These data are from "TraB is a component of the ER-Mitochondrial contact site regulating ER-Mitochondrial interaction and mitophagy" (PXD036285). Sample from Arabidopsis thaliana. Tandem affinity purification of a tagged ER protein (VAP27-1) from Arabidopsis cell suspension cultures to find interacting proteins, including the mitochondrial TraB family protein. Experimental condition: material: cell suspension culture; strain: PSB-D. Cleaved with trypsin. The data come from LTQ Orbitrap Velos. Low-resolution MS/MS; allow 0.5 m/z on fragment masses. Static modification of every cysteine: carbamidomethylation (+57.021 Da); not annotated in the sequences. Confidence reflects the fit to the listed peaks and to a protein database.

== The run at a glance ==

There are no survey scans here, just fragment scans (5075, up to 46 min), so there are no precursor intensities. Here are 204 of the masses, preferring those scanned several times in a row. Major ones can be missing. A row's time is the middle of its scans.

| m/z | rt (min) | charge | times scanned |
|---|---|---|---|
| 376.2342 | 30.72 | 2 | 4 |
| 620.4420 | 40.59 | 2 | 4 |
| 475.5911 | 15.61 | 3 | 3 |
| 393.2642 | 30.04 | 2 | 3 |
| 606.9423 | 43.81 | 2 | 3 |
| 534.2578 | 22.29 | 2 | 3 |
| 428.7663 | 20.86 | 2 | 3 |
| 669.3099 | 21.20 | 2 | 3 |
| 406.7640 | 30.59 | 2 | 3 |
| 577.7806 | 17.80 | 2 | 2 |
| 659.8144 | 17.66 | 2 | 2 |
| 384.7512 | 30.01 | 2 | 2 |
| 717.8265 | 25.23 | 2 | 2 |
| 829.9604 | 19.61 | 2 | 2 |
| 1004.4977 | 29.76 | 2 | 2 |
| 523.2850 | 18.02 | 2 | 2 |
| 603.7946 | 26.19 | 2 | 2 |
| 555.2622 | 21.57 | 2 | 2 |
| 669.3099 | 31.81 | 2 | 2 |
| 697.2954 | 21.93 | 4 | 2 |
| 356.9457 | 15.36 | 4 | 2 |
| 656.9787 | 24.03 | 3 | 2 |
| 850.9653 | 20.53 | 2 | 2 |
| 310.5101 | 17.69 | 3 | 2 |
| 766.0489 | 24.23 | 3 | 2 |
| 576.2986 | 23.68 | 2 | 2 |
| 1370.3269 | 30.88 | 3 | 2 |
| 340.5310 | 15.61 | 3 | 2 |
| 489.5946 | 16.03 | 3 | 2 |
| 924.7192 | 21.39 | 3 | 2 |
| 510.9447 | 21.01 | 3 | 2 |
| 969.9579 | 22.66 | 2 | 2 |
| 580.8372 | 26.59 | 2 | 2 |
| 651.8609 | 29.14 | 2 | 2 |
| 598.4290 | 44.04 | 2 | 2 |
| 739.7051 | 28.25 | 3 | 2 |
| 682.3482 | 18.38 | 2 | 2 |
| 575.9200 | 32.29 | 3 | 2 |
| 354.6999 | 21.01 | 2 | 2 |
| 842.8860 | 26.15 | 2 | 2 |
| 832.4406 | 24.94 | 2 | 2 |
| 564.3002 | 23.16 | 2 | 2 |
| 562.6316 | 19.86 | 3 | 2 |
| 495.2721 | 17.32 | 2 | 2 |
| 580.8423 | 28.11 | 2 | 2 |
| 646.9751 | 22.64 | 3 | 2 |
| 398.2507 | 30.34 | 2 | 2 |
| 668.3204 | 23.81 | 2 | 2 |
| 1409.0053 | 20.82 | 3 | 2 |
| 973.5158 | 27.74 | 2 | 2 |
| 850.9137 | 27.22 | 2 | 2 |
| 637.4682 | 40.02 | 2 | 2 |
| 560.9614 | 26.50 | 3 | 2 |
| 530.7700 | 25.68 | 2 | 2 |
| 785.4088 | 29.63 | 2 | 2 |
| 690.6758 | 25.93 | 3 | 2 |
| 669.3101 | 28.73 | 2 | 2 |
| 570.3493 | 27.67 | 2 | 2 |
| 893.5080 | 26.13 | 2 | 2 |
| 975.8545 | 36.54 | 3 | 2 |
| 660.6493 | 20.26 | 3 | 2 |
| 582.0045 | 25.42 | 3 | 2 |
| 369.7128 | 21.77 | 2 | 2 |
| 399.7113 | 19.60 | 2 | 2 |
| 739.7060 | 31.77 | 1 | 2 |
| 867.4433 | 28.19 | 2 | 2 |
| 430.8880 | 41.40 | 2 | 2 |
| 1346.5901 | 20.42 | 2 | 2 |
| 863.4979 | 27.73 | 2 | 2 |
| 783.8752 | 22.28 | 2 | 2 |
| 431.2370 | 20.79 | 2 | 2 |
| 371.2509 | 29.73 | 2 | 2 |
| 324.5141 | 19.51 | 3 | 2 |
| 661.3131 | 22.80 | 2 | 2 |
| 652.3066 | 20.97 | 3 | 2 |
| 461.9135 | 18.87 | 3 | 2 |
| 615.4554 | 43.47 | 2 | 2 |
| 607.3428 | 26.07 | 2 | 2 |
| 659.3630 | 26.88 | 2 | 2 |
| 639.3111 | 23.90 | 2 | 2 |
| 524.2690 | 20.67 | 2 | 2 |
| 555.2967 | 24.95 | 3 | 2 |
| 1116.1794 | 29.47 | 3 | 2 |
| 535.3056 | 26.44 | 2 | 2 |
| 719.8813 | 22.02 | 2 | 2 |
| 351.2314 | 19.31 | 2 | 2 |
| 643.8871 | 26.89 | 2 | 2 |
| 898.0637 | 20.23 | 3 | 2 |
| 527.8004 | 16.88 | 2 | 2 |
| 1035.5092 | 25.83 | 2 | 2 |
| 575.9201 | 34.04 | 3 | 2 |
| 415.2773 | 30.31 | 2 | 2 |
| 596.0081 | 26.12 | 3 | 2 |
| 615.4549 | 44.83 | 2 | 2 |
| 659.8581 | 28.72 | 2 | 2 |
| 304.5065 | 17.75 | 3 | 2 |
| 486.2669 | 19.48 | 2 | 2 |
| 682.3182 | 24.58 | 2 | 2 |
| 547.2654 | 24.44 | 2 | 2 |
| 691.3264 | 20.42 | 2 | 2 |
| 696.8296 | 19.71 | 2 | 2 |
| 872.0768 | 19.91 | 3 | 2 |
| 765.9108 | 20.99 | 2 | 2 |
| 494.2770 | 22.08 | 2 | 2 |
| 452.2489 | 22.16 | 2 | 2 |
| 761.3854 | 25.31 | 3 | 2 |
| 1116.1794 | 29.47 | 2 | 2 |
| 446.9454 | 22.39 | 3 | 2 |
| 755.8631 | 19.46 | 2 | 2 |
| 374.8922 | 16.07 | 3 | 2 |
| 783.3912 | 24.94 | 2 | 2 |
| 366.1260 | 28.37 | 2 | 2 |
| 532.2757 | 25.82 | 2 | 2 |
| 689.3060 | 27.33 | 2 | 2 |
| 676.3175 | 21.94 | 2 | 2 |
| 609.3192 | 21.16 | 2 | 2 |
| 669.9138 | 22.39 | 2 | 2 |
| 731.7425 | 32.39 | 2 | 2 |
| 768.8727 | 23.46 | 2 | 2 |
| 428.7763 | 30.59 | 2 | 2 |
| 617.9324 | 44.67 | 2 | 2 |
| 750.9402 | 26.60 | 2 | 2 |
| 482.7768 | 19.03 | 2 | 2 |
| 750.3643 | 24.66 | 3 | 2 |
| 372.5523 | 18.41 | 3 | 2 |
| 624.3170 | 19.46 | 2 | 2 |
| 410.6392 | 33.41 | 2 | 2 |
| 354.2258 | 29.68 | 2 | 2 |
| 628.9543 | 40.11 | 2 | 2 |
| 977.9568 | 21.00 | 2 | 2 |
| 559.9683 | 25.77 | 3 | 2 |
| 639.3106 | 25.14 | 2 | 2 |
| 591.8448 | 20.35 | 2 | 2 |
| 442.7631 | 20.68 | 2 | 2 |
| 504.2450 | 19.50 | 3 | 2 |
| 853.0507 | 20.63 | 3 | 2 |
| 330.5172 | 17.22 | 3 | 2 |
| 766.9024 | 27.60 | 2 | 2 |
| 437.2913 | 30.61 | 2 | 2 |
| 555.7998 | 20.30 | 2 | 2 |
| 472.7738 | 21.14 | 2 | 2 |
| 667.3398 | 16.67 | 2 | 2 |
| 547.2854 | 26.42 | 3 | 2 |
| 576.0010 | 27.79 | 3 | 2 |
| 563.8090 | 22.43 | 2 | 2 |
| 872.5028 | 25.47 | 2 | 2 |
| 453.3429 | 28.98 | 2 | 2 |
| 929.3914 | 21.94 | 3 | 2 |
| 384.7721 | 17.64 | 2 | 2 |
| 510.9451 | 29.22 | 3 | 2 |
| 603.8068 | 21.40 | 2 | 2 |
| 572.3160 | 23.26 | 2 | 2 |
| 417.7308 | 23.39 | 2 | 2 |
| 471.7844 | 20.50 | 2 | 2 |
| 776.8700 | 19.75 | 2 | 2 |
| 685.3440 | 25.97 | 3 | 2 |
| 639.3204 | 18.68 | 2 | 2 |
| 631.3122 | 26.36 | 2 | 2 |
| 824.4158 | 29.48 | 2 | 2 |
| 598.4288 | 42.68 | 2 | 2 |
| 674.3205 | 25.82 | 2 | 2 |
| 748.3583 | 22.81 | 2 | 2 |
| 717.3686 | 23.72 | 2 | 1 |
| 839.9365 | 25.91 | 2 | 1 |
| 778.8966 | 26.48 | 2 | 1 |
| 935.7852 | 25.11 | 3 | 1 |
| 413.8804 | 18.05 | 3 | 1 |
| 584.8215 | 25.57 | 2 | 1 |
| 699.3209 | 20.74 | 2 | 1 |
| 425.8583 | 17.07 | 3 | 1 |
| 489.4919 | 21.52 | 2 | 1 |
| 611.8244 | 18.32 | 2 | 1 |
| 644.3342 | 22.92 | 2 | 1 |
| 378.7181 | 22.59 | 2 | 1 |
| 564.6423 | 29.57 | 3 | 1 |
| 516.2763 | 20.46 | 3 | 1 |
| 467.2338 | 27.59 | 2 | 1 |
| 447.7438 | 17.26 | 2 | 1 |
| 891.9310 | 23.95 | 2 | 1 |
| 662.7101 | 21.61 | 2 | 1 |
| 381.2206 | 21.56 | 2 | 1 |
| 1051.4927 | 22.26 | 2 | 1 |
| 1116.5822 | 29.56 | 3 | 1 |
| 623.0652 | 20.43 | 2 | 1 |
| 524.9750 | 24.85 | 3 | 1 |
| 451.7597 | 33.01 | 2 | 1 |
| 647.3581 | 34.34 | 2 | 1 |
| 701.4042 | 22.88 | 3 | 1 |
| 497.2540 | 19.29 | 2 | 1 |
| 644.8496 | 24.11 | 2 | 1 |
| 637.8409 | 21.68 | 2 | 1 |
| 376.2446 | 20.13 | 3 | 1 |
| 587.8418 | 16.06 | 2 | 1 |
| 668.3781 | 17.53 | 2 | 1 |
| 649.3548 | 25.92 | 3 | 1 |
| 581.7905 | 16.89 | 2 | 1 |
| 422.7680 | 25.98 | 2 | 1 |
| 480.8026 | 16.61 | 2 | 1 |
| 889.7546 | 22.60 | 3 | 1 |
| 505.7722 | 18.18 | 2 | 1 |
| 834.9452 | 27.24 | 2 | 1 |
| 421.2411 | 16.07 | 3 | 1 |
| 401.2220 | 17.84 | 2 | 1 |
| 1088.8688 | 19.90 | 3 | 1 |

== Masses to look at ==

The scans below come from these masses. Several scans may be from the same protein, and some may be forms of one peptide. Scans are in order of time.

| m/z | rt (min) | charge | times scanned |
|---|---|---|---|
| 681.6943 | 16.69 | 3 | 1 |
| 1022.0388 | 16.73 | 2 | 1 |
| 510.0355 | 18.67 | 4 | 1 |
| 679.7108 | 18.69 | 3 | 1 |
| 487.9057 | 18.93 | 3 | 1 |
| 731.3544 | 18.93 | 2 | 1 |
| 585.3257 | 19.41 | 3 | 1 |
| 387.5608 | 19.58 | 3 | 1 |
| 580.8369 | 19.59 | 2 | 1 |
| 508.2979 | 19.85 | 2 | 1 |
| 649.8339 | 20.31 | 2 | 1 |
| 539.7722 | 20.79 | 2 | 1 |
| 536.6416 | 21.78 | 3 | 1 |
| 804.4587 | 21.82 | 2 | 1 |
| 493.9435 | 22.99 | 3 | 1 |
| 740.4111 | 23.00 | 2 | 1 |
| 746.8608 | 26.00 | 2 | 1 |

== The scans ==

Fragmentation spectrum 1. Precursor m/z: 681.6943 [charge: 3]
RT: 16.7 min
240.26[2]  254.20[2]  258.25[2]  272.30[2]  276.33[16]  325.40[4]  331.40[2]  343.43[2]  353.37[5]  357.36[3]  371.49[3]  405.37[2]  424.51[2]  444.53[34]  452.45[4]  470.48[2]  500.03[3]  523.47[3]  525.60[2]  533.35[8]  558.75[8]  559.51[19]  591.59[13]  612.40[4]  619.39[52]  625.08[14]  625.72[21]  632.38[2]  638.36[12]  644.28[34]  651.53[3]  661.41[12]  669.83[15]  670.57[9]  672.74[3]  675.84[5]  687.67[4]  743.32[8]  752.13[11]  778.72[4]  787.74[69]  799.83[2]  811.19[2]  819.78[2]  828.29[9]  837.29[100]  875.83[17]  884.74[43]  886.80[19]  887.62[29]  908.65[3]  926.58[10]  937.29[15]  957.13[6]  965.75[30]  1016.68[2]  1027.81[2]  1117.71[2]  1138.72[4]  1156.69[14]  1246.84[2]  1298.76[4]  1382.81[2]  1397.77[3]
Peptide call: IGTVVAQKETEPEKQETR
Assignment confidence: 0.99
From: Cullin-3A (CUL3A, Q9ZVH4) (or a close relative)
Ions assigned: 254.20 (b3-H2O), 258.25 (y2-H2O), 272.30 (b3), 276.33 (y2), 331.40 (y5(2+)), 353.37 (b4-H2O), 371.49 (b4), 405.37 (y3), 444.53 (y7(2+)), 452.45 (b5-H2O), 470.48 (b5), 523.47 (b6-H2O), 525.60 (y13(3+)), 533.35 (y4), 559.51 (y9(2+)), 591.59 (y15(3+)), 625.08 (y16(3+)), 638.36 (y17-H2O(3+)), 644.28 (y17(3+)), 651.53 (b7-H2O), 661.41 (y5), 743.32 (y12-H2O(2+) or y12-NH3(2+)), 752.13 (y12(2+)), 787.74 (y13(2+)), 828.29 (y14-H2O(2+)), 837.29 (y14(2+)), 875.83 (b16-H2O(2+)), 884.74 (b16(2+)), 886.80 (y15(2+)), 887.62 (y7), 908.65 (b9-H2O), 926.58 (b9), 937.29 (y16(2+)), 965.75 (y17(2+)), 1016.68 (y8), 1027.81 (b10), 1117.71 (y9), 1138.72 (b11-H2O), 1156.69 (b11), 1246.84 (y10), 1382.81 (b13)

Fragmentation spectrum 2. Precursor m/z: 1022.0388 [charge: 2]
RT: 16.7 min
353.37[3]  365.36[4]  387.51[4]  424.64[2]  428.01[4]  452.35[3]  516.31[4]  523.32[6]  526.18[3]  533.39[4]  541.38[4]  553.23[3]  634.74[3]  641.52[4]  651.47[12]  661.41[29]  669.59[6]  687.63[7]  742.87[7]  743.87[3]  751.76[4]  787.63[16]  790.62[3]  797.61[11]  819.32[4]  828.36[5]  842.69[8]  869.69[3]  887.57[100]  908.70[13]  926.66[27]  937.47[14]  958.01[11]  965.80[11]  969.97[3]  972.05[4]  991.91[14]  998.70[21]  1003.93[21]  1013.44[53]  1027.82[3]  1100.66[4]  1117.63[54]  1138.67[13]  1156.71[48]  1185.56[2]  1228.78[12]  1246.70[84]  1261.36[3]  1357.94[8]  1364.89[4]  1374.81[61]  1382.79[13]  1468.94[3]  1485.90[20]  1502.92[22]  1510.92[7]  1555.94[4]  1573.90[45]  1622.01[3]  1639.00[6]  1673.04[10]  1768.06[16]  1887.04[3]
Same neutral mass as scan 1, in a different charge state and at about the same time. Recurring here: scan 1's y4, y5, y7, y9, y10, y13(2+), y16(2+) and y17(2+).
Peptide call: IGTVVAQKETEPEKQETR
Assignment confidence: 0.99
From: Cullin-3A (CUL3A, Q9ZVH4) (or a close relative)
Ions assigned: 353.37 (b4-H2O), 452.35 (b5-H2O), 516.31 (y4-NH3), 523.32 (b6-H2O), 533.39 (y4), 541.38 (b6), 641.52 (a7), 651.47 (b7-H2O), 661.41 (y5), 669.59 (b7), 787.63 (y13(2+)), 790.62 (y6), 797.61 (b8), 869.69 (y7-H2O), 887.57 (y7), 908.70 (b9-H2O), 926.66 (b9), 937.47 (y16(2+)), 965.80 (y17(2+)), 1013.44 (prec-H2O(2+)), 1027.82 (b10), 1100.66 (y9-NH3), 1117.63 (y9), 1138.67 (b11-H2O), 1156.71 (b11), 1228.78 (y10-H2O), 1246.70 (y10), 1364.89 (b13-H2O), 1374.81 (y11), 1382.79 (b13), 1485.90 (y12-NH3), 1502.92 (y12), 1510.92 (b14), 1555.94 (y13-H2O), 1573.90 (y13), 1622.01 (b15-NH3), 1639.00 (b15), 1673.04 (y14), 1768.06 (b16)

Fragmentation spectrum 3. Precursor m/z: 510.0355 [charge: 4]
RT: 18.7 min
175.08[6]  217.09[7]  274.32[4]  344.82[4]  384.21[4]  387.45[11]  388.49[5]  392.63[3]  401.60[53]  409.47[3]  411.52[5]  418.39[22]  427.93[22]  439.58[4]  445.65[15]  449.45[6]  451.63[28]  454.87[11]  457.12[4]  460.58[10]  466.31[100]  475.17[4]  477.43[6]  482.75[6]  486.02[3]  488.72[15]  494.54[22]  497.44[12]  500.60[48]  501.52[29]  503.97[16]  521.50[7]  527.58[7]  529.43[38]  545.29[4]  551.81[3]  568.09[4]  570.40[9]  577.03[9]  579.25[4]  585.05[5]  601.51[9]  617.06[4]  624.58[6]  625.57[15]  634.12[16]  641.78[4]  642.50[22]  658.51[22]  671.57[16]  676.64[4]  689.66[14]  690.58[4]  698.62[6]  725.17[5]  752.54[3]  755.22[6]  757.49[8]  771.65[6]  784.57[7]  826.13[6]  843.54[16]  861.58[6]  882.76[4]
Peptide call: QRVEEDRKPQIEAAIVR
Assignment confidence: 0.99
From: Cullin-3A (CUL3A, Q9ZVH4) (or a close relative)
Ions assigned: 274.32 (y2), 384.21 (b3), 387.45 (y3), 427.93 (y11(3+)), 466.31 (y12(3+)), 503.97 (b12(3+)), 529.43 (y5), 634.12 (b10(2+)), 642.50 (b5), 658.51 (y6), 689.66 (y12-H2O(2+)), 698.62 (y12(2+)), 757.49 (b6), 771.65 (y7), 826.13 (b14(2+))

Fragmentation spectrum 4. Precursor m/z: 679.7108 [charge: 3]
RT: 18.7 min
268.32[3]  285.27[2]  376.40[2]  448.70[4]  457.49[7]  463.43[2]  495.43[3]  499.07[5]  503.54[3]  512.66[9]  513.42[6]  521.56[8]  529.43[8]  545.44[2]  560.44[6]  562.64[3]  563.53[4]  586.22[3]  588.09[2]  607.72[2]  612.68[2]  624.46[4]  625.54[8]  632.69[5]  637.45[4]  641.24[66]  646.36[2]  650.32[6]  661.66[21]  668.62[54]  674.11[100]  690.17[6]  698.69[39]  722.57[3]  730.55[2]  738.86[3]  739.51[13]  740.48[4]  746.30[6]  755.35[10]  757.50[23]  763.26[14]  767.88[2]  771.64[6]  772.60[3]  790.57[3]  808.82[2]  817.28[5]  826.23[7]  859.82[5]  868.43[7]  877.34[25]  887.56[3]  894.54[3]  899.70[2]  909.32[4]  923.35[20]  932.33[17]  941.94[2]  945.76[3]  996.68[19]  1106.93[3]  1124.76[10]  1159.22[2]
Same neutral mass as scan 3, in a different charge state and at about the same time. Shared peaks include that scan's b6, b14(2+), y5, y7 and y12(2+).
Peptide call: QRVEEDRKPQIEAAIVR
Assignment confidence: 0.99
From: Cullin-3A (CUL3A, Q9ZVH4) (or a close relative)
Ions assigned: 285.27 (b2), 495.43 (b4-H2O), 499.07 (y9(2+)), 512.66 (b8-H2O(2+)), 529.43 (y5), 624.46 (b5-H2O), 641.24 (y11(2+)), 674.11 (prec-H2O(3+)), 698.69 (y12(2+)), 739.51 (b6-H2O), 755.35 (b12(2+)), 757.50 (b6), 763.26 (y13(2+)), 771.64 (y7), 772.60 (y7+i), 790.57 (b13(2+)), 826.23 (b14(2+)), 877.34 (y15(2+)), 899.70 (y8), 923.35 (b16-H2O(2+)), 932.33 (b16(2+)), 996.68 (y9), 1124.76 (y10)

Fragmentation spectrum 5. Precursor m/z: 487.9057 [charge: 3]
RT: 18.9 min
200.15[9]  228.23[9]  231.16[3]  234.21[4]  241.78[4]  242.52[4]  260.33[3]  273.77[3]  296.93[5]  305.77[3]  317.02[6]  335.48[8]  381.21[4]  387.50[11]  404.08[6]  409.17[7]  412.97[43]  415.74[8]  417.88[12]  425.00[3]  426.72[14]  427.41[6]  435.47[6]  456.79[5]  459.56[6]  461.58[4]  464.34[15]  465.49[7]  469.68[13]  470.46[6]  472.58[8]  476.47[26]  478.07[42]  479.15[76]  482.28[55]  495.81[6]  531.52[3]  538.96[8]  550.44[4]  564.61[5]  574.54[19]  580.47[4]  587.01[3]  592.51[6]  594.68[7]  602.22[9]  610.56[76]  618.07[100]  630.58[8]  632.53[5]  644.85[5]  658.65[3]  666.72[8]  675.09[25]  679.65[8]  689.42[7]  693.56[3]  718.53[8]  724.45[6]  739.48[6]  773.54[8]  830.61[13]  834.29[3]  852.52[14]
Peptide call: LKTECGYQFTSK
Assignment confidence: 0.99
From: Cullin-3A (CUL3A, Q9ZVH4) (or a close relative)
Ions assigned: 234.21 (y2), 335.48 (y3), 387.50 (y6(2+)), 417.88 (b7-H2O(2+)), 426.72 (b7(2+)), 464.34 (y4-H2O), 472.58 (b4), 564.61 (b9(2+)), 592.51 (y5-H2O), 610.56 (y5), 632.53 (b5), 658.65 (b11(2+)), 675.09 (y11(2+)), 689.42 (b6), 773.54 (y6), 830.61 (y7), 852.52 (b7)

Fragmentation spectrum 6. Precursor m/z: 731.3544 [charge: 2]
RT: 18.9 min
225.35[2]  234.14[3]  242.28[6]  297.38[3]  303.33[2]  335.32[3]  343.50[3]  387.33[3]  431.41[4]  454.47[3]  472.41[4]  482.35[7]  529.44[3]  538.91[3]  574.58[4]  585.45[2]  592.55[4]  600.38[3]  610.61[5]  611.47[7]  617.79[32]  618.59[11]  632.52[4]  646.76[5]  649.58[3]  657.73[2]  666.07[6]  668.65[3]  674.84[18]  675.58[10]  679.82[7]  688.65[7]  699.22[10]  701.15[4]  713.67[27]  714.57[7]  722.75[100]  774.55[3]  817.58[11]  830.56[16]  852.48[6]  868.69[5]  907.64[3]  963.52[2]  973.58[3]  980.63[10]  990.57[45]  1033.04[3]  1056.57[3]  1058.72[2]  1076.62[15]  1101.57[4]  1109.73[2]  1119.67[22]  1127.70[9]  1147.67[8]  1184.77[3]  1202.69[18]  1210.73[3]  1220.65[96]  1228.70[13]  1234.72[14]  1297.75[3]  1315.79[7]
Same neutral mass as scan 5, at another charge and at about the same time. Recurring here: scan 5's b5, b7, y2, y3, y5, y6(2+), y7 and y11(2+).
Peptide call: LKTECGYQFTSK
Assignment confidence: 0.99
From: Cullin-3A (CUL3A, Q9ZVH4) (or a close relative)
Ions assigned: 225.35 (b2-NH3), 234.14 (y2), 242.28 (b2), 335.32 (y3), 343.50 (b3), 387.33 (y6(2+)), 454.47 (b4-H2O), 472.41 (b4), 482.35 (y4), 592.55 (y5-H2O), 610.61 (y5), 632.52 (b5), 674.84 (y11(2+)), 722.75 (prec-H2O(2+)), 830.56 (y7), 852.48 (b7), 963.52 (b8-NH3), 973.58 (y8-NH3), 980.63 (b8), 990.57 (y8), 1101.57 (y9-H2O), 1109.73 (b9-H2O), 1119.67 (y9), 1127.70 (b9), 1202.69 (y10-H2O), 1210.73 (b10-H2O), 1220.65 (y10), 1228.70 (b10), 1297.75 (b11-H2O), 1315.79 (b11)

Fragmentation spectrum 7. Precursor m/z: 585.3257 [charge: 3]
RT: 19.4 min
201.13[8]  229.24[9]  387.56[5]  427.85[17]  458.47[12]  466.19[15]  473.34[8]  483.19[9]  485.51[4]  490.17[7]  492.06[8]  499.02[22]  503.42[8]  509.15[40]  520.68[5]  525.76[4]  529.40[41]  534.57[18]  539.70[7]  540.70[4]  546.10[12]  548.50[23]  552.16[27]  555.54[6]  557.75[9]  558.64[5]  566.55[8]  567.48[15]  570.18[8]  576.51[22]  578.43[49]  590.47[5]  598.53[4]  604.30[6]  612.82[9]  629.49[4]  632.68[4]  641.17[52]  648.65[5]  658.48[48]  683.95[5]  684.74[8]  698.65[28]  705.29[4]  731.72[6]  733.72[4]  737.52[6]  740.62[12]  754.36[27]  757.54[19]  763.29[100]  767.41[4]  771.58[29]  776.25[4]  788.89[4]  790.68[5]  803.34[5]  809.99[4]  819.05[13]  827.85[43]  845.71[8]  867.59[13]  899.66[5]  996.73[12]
Peptide call: VEEDRKPQIEAAIVR isolated at M+1
Assignment confidence: 0.99
From: Cullin-3A (CUL3A, Q9ZVH4) (or a close relative)
Ions assigned: 201.13 (a2), 229.24 (b2), 427.85 (b7(2+) or y11(3+)), 458.47 (y4), 466.19 (y12(3+)), 473.34 (b4), 492.06 (b8(2+)), 499.02 (y9(2+)), 509.15 (y13(3+)), 529.40 (y5), 548.50 (b9(2+)), 552.16 (y14(3+)), 612.82 (b10(2+)), 629.49 (b5), 641.17 (y11(2+)), 648.65 (b11(2+)), 658.48 (y6), 683.95 (b12(2+)), 698.65 (y12(2+)), 740.62 (b13(2+)), 757.54 (b6), 763.29 (y13(2+)), 771.58 (y7), 827.85 (y14(2+)), 899.66 (y8), 996.73 (y9)

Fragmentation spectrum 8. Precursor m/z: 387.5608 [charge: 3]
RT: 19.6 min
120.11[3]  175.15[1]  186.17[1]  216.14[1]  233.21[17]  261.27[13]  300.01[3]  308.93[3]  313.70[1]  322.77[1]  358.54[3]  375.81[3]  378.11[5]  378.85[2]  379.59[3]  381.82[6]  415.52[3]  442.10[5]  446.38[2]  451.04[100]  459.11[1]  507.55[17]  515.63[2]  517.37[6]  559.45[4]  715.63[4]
Peptide call: FLANPTEIKK
Assignment confidence: 0.98
From: Cullin-3A (CUL3A, Q9ZVH4) (or a close relative)
Ions assigned: 233.21 (a2), 261.27 (b2), 358.54 (y6(2+)), 381.82 (prec-H2O(3+)), 415.52 (y7(2+)), 446.38 (b4), 451.04 (y8(2+)), 507.55 (y9(2+)), 517.37 (y4), 715.63 (y6)

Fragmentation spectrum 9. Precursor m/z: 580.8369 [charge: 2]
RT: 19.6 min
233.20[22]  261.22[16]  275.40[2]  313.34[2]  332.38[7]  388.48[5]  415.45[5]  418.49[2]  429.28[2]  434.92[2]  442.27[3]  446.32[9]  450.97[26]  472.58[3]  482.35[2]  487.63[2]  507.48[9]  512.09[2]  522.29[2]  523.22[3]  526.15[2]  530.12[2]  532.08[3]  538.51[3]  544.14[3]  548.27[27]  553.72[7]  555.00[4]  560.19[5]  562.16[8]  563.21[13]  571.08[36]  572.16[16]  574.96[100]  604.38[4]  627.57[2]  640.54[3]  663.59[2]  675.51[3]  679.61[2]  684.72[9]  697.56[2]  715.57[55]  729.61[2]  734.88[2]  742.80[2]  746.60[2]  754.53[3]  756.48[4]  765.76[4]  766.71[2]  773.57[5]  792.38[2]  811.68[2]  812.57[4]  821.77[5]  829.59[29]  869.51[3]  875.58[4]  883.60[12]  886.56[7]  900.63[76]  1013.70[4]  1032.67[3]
Same neutral mass as scan 8, in a different charge state and at about the same time. Recurring here: scan 8's b2, b4, y6, y7(2+), y8(2+) and y9(2+).
Peptide call: FLANPTEIKK
Assignment confidence: 0.99
From: Cullin-3A (CUL3A, Q9ZVH4) (or a close relative)
Ions assigned: 233.20 (a2), 261.22 (b2), 275.40 (y2), 332.38 (b3), 388.48 (y3), 415.45 (y7(2+)), 429.28 (b4-NH3), 446.32 (b4), 450.97 (y8(2+)), 507.48 (y9(2+)), 697.56 (y6-H2O), 715.57 (y6), 756.48 (b7-NH3), 773.57 (b7), 812.57 (y7-NH3), 829.59 (y7), 869.51 (b8-NH3), 883.60 (y8-NH3), 886.56 (b8), 900.63 (y8), 1013.70 (y9)

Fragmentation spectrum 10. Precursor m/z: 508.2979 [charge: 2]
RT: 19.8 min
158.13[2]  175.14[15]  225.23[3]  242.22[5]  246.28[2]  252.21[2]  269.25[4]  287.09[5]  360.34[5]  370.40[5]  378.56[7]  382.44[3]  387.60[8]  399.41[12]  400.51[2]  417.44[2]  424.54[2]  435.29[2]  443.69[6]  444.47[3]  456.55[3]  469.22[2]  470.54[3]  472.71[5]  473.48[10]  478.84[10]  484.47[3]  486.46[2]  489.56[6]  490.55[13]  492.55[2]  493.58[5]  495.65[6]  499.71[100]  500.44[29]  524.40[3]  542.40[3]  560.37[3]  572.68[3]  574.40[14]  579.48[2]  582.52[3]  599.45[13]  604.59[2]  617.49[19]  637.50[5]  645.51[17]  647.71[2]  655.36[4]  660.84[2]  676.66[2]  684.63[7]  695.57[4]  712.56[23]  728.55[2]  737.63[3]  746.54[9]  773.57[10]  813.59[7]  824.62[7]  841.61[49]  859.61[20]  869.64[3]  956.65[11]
Peptide call: RIESLIER
Assignment confidence: 0.99
From: Cullin-3A (CUL3A, Q9ZVH4) (or a close relative)
Ions assigned: 175.14 (y1), 242.22 (a2), 252.21 (b2-H2O), 382.44 (b3-NH3), 399.41 (b3), 400.51 (b3+i), 417.44 (y3), 486.46 (b4), 499.71 (prec-H2O(2+)), 582.52 (b5-NH3), 599.45 (b5), 617.49 (y5), 695.57 (b6-NH3), 712.56 (b6), 728.55 (y6-H2O), 746.54 (y6), 813.59 (a7), 824.62 (b7-NH3), 841.61 (b7), 859.61 (y7)

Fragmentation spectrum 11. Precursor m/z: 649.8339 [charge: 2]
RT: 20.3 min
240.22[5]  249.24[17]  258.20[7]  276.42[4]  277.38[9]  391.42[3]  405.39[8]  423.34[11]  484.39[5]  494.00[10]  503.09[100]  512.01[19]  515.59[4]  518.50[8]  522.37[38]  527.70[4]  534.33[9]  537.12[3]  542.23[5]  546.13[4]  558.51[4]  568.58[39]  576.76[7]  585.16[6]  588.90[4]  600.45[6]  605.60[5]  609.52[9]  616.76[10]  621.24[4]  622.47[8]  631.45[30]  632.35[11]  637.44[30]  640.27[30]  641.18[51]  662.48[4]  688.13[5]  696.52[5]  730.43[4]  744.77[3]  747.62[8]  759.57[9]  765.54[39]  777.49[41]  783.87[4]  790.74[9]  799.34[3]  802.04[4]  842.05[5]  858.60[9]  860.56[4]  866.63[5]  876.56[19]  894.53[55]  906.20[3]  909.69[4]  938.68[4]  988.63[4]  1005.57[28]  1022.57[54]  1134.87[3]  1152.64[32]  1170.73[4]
Peptide call: YLQEKDVFEK
Assignment confidence: 0.99
From: Cullin-3A (CUL3A, Q9ZVH4) (or a close relative)
Ions assigned: 249.24 (a2), 258.20 (y2-H2O), 277.38 (b2), 423.34 (y3), 512.01 (y8(2+)), 522.37 (y4), 534.33 (b4), 568.58 (y9(2+)), 637.44 (y5), 641.18 (prec-H2O(2+)), 662.48 (b5), 759.57 (b6-H2O), 765.54 (y6), 777.49 (b6), 858.60 (b7-H2O), 876.56 (b7), 894.53 (y7), 1005.57 (b8-H2O or y8-NH3), 1022.57 (y8), 1152.64 (b9)

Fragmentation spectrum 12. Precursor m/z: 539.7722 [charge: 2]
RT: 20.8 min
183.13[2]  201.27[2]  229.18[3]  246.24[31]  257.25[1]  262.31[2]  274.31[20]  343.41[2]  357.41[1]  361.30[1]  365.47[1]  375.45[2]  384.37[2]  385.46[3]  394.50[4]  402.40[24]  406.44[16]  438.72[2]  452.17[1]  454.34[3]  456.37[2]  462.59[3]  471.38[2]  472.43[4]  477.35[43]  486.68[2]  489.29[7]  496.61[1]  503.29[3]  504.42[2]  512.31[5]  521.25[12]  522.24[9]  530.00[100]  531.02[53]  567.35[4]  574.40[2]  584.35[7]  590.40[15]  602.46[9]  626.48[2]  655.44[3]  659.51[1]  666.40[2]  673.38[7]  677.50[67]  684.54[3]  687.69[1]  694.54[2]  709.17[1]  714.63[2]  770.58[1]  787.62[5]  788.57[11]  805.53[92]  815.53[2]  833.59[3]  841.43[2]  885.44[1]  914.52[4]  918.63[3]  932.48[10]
Peptide call: CLQSLACVK
Assignment confidence: 0.99
From: Cullin-3A (CUL3A, Q9ZVH4)
Ions assigned: 229.18 (y2-NH3), 246.24 (y2 or a2), 274.31 (b2), 402.40 (b3), 406.44 (y3), 472.43 (b4-NH3), 477.35 (y4), 489.29 (b4), 584.35 (b5-H2O), 590.40 (y5), 602.46 (b5), 655.44 (b6-H2O), 673.38 (b6), 677.50 (y6), 787.62 (y7-H2O), 788.57 (y7-NH3), 805.53 (y7), 833.59 (b7), 914.52 (b8-H2O), 918.63 (y8), 932.48 (b8)

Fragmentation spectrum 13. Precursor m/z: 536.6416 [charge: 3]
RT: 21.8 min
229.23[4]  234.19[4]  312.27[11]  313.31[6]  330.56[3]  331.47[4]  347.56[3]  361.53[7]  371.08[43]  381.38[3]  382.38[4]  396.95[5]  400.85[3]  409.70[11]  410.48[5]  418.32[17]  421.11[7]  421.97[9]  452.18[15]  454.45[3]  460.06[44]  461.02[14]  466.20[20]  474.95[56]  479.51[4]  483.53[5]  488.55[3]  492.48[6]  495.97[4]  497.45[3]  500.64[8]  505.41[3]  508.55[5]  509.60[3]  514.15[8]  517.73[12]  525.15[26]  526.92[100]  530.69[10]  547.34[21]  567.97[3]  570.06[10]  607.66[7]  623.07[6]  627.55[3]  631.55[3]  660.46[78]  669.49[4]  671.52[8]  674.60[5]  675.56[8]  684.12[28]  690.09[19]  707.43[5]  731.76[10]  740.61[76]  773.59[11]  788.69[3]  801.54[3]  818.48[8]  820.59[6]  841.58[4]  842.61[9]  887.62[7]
Peptide call: KILDHNNIIAEVTK
Assignment confidence: 0.99
From: Cullin-3A (CUL3A, Q9ZVH4)
Ions assigned: 418.32 (b7(2+)), 474.95 (b8(2+)), 530.69 (prec-H2O(3+)), 547.34 (y5), 570.06 (y10(2+)), 627.55 (y11(2+)), 631.55 (b11(2+)), 660.46 (y6), 684.12 (y12(2+)), 731.76 (b13(2+) or y13-H2O(2+)), 740.61 (y13(2+)), 773.59 (y7), 887.62 (y8)

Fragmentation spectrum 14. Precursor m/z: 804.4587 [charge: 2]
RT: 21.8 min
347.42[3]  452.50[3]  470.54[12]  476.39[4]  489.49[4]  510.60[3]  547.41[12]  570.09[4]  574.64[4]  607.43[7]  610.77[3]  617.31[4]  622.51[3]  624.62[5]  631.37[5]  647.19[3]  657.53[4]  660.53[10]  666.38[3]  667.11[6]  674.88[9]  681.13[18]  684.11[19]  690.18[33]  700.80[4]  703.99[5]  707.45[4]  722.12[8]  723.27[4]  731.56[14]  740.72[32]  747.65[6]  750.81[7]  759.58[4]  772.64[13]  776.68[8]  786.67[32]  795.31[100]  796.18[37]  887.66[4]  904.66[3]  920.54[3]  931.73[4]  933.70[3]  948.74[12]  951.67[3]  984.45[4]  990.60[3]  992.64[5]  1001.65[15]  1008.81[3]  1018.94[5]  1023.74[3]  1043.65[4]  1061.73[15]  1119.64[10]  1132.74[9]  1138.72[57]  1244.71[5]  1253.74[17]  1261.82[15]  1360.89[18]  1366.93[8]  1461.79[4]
Same neutral mass as scan 13, at another charge and at about the same time. The peaks in common include scan 13's y5, y6, y8, y10(2+), y12(2+) and y13(2+).
Peptide call: KILDHNNIIAEVTK
Assignment confidence: 0.99
From: Cullin-3A (CUL3A, Q9ZVH4)
Ions assigned: 347.42 (y3), 452.50 (b4-H2O), 470.54 (b4), 476.39 (y4), 547.41 (y5), 570.09 (y10(2+)), 607.43 (b5), 660.53 (y6), 674.88 (y12-H2O(2+)), 681.13 (b12(2+)), 684.11 (y12(2+)), 731.56 (b13(2+) or y13-H2O(2+)), 740.72 (y13(2+)), 795.31 (prec-H2O(2+)), 887.66 (y8), 931.73 (b8-NH3), 948.74 (b8), 1001.65 (y9), 1043.65 (b9-H2O), 1061.73 (b9), 1132.74 (b10), 1138.72 (y10), 1244.71 (b11-NH3), 1253.74 (y11), 1261.82 (b11), 1360.89 (b12), 1366.93 (y12)

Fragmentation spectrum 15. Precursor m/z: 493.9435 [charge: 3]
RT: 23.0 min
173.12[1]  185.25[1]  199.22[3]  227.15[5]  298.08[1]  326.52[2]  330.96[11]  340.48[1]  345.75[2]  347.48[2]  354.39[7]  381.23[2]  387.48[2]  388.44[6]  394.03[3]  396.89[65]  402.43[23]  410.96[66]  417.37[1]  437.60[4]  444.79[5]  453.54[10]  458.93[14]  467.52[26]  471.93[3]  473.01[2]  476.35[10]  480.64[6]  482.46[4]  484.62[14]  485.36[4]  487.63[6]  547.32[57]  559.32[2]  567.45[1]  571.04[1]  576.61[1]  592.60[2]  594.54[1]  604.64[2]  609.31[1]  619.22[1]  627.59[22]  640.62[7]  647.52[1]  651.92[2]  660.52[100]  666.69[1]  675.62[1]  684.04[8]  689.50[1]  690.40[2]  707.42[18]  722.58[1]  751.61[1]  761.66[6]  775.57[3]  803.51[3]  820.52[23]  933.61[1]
Against scan 14, this peptide measures about 128.09 Da lighter. The peaks in common include scan 14's y4, y5, y6 and y12(2+). Shifted by that mass: scan 14's b8 to 820.52 (b7 here), b9 to 933.61 (b8 here).
Peptide call: ILDHNNIIAEVTK
Assignment confidence: 0.99
From: Cullin-3A (CUL3A, Q9ZVH4)
Ions assigned: 199.22 (a2), 227.15 (b2), 330.96 (y6(2+)), 354.39 (b6(2+)), 387.48 (y7(2+)), 410.96 (b7(2+)), 467.52 (b8(2+)), 476.35 (y4), 547.32 (y5), 627.59 (y11(2+)), 660.52 (y6), 684.04 (y12(2+)), 690.40 (b6-NH3), 707.42 (b6), 803.51 (b7-NH3), 820.52 (b7), 933.61 (b8)

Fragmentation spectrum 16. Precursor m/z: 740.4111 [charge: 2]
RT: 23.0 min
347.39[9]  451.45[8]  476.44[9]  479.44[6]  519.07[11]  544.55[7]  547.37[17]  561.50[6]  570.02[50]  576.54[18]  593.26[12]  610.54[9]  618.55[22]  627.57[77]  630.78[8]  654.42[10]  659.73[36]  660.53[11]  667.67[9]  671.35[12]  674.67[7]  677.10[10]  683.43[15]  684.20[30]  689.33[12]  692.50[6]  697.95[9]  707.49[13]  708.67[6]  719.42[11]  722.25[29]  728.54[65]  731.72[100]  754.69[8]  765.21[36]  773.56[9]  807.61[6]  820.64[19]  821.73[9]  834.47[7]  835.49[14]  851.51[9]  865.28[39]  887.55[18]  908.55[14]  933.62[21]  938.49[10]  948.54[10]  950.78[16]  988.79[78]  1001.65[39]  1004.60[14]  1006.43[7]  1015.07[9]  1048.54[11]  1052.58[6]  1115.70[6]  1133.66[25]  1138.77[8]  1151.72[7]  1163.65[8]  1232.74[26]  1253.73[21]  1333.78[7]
The same neutral mass as scan 15, in a different charge state and at about the same time. Recurring here: that scan's b6, b7, b8, y4, y5, y11(2+) and y12(2+).
Peptide call: ILDHNNIIAEVTK
Assignment confidence: 0.99
From: Cullin-3A (CUL3A, Q9ZVH4)
Ions assigned: 347.39 (y3), 476.44 (y4), 479.44 (b4), 547.37 (y5), 570.02 (y10(2+)), 593.26 (b5), 627.57 (y11(2+)), 667.67 (b12(2+)), 684.20 (y12(2+)), 689.33 (b6-H2O), 707.49 (b6), 708.67 (b6+i), 731.72 (prec-H2O(2+)), 773.56 (y7), 820.64 (b7), 821.73 (b7+i), 887.55 (y8), 933.62 (b8), 1001.65 (y9), 1004.60 (b9), 1115.70 (b10-H2O), 1133.66 (b10), 1138.77 (y10), 1232.74 (b11), 1253.73 (y11), 1333.78 (b12)

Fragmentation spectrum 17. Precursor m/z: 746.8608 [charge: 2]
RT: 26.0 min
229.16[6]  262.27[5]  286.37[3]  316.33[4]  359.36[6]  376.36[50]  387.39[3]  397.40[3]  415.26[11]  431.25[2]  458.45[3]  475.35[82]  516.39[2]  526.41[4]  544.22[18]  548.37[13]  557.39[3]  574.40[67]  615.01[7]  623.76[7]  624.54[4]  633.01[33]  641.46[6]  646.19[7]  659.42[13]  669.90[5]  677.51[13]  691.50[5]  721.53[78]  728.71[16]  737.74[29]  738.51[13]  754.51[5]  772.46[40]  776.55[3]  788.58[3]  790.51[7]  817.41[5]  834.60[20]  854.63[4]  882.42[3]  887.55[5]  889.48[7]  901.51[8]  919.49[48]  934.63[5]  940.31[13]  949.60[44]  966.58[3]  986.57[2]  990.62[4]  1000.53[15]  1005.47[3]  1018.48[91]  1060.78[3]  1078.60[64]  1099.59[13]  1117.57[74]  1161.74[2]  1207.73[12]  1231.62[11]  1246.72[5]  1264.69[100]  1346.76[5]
Peptide call: DIGEEDLFVVNDK
Assignment confidence: 0.99
From: Cullin-3A (CUL3A, Q9ZVH4)
Ions assigned: 229.16 (b2), 262.27 (y2), 286.37 (b3), 376.36 (y3), 387.39 (a4), 397.40 (b4-H2O), 415.26 (b4), 475.35 (y4), 516.39 (a5), 526.41 (b5-H2O), 544.22 (b5), 557.39 (y5-NH3), 574.40 (y5), 633.01 (y11(2+)), 641.46 (b6-H2O), 659.42 (b6), 721.53 (y6), 737.74 (prec-H2O(2+)), 754.51 (b7-H2O), 772.46 (b7), 834.60 (y7), 901.51 (b8-H2O), 919.49 (b8), 949.60 (y8), 990.62 (a9), 1000.53 (b9-H2O), 1018.48 (b9), 1078.60 (y9), 1099.59 (b10-H2O), 1117.57 (b10), 1207.73 (y10), 1231.62 (b11), 1246.72 (y11-H2O), 1264.69 (y11), 1346.76 (b12)

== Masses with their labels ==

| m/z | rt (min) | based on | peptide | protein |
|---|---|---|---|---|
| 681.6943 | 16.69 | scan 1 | IGTVVAQKETEPEKQETR | CUL3A (or a close relative) |
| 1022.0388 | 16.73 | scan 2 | IGTVVAQKETEPEKQETR | CUL3A (or a close relative) |
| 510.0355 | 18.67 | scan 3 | QRVEEDRKPQIEAAIVR | CUL3A (or a close relative) |
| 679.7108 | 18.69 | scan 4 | QRVEEDRKPQIEAAIVR | CUL3A (or a close relative) |
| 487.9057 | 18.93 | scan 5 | LKTECGYQFTSK | CUL3A (or a close relative) |
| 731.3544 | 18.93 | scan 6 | LKTECGYQFTSK | CUL3A (or a close relative) |
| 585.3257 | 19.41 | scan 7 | VEEDRKPQIEAAIVR isolated at M+1 | CUL3A (or a close relative) |
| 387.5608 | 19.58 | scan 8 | FLANPTEIKK | CUL3A (or a close relative) |
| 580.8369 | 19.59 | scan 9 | FLANPTEIKK | CUL3A (or a close relative) |
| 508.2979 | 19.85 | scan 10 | RIESLIER | CUL3A (or a close relative) |
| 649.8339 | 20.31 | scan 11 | YLQEKDVFEK | CUL3A (or a close relative) |
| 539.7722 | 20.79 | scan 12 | CLQSLACVK | CUL3A |
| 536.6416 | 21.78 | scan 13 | KILDHNNIIAEVTK | CUL3A |
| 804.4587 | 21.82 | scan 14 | KILDHNNIIAEVTK | CUL3A |
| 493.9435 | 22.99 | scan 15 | ILDHNNIIAEVTK | CUL3A |
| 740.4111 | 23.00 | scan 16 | ILDHNNIIAEVTK | CUL3A |
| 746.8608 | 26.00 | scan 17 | DIGEEDLFVVNDK | CUL3A |

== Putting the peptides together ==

- Scans 1, 2, 3, 4, 5, 6, 7, 8, 9, 10, 11, 12, 13, 14, 15, 16 and 17: 11 peptides of Cullin-3A (CUL3A, Q9ZVH4). These scans cover residues 412-421, 449-460, 596-604, 617-629, 639-673, 679-692 and 698-715 of its 732 residues. 7 of the peptides could also come from a close relative.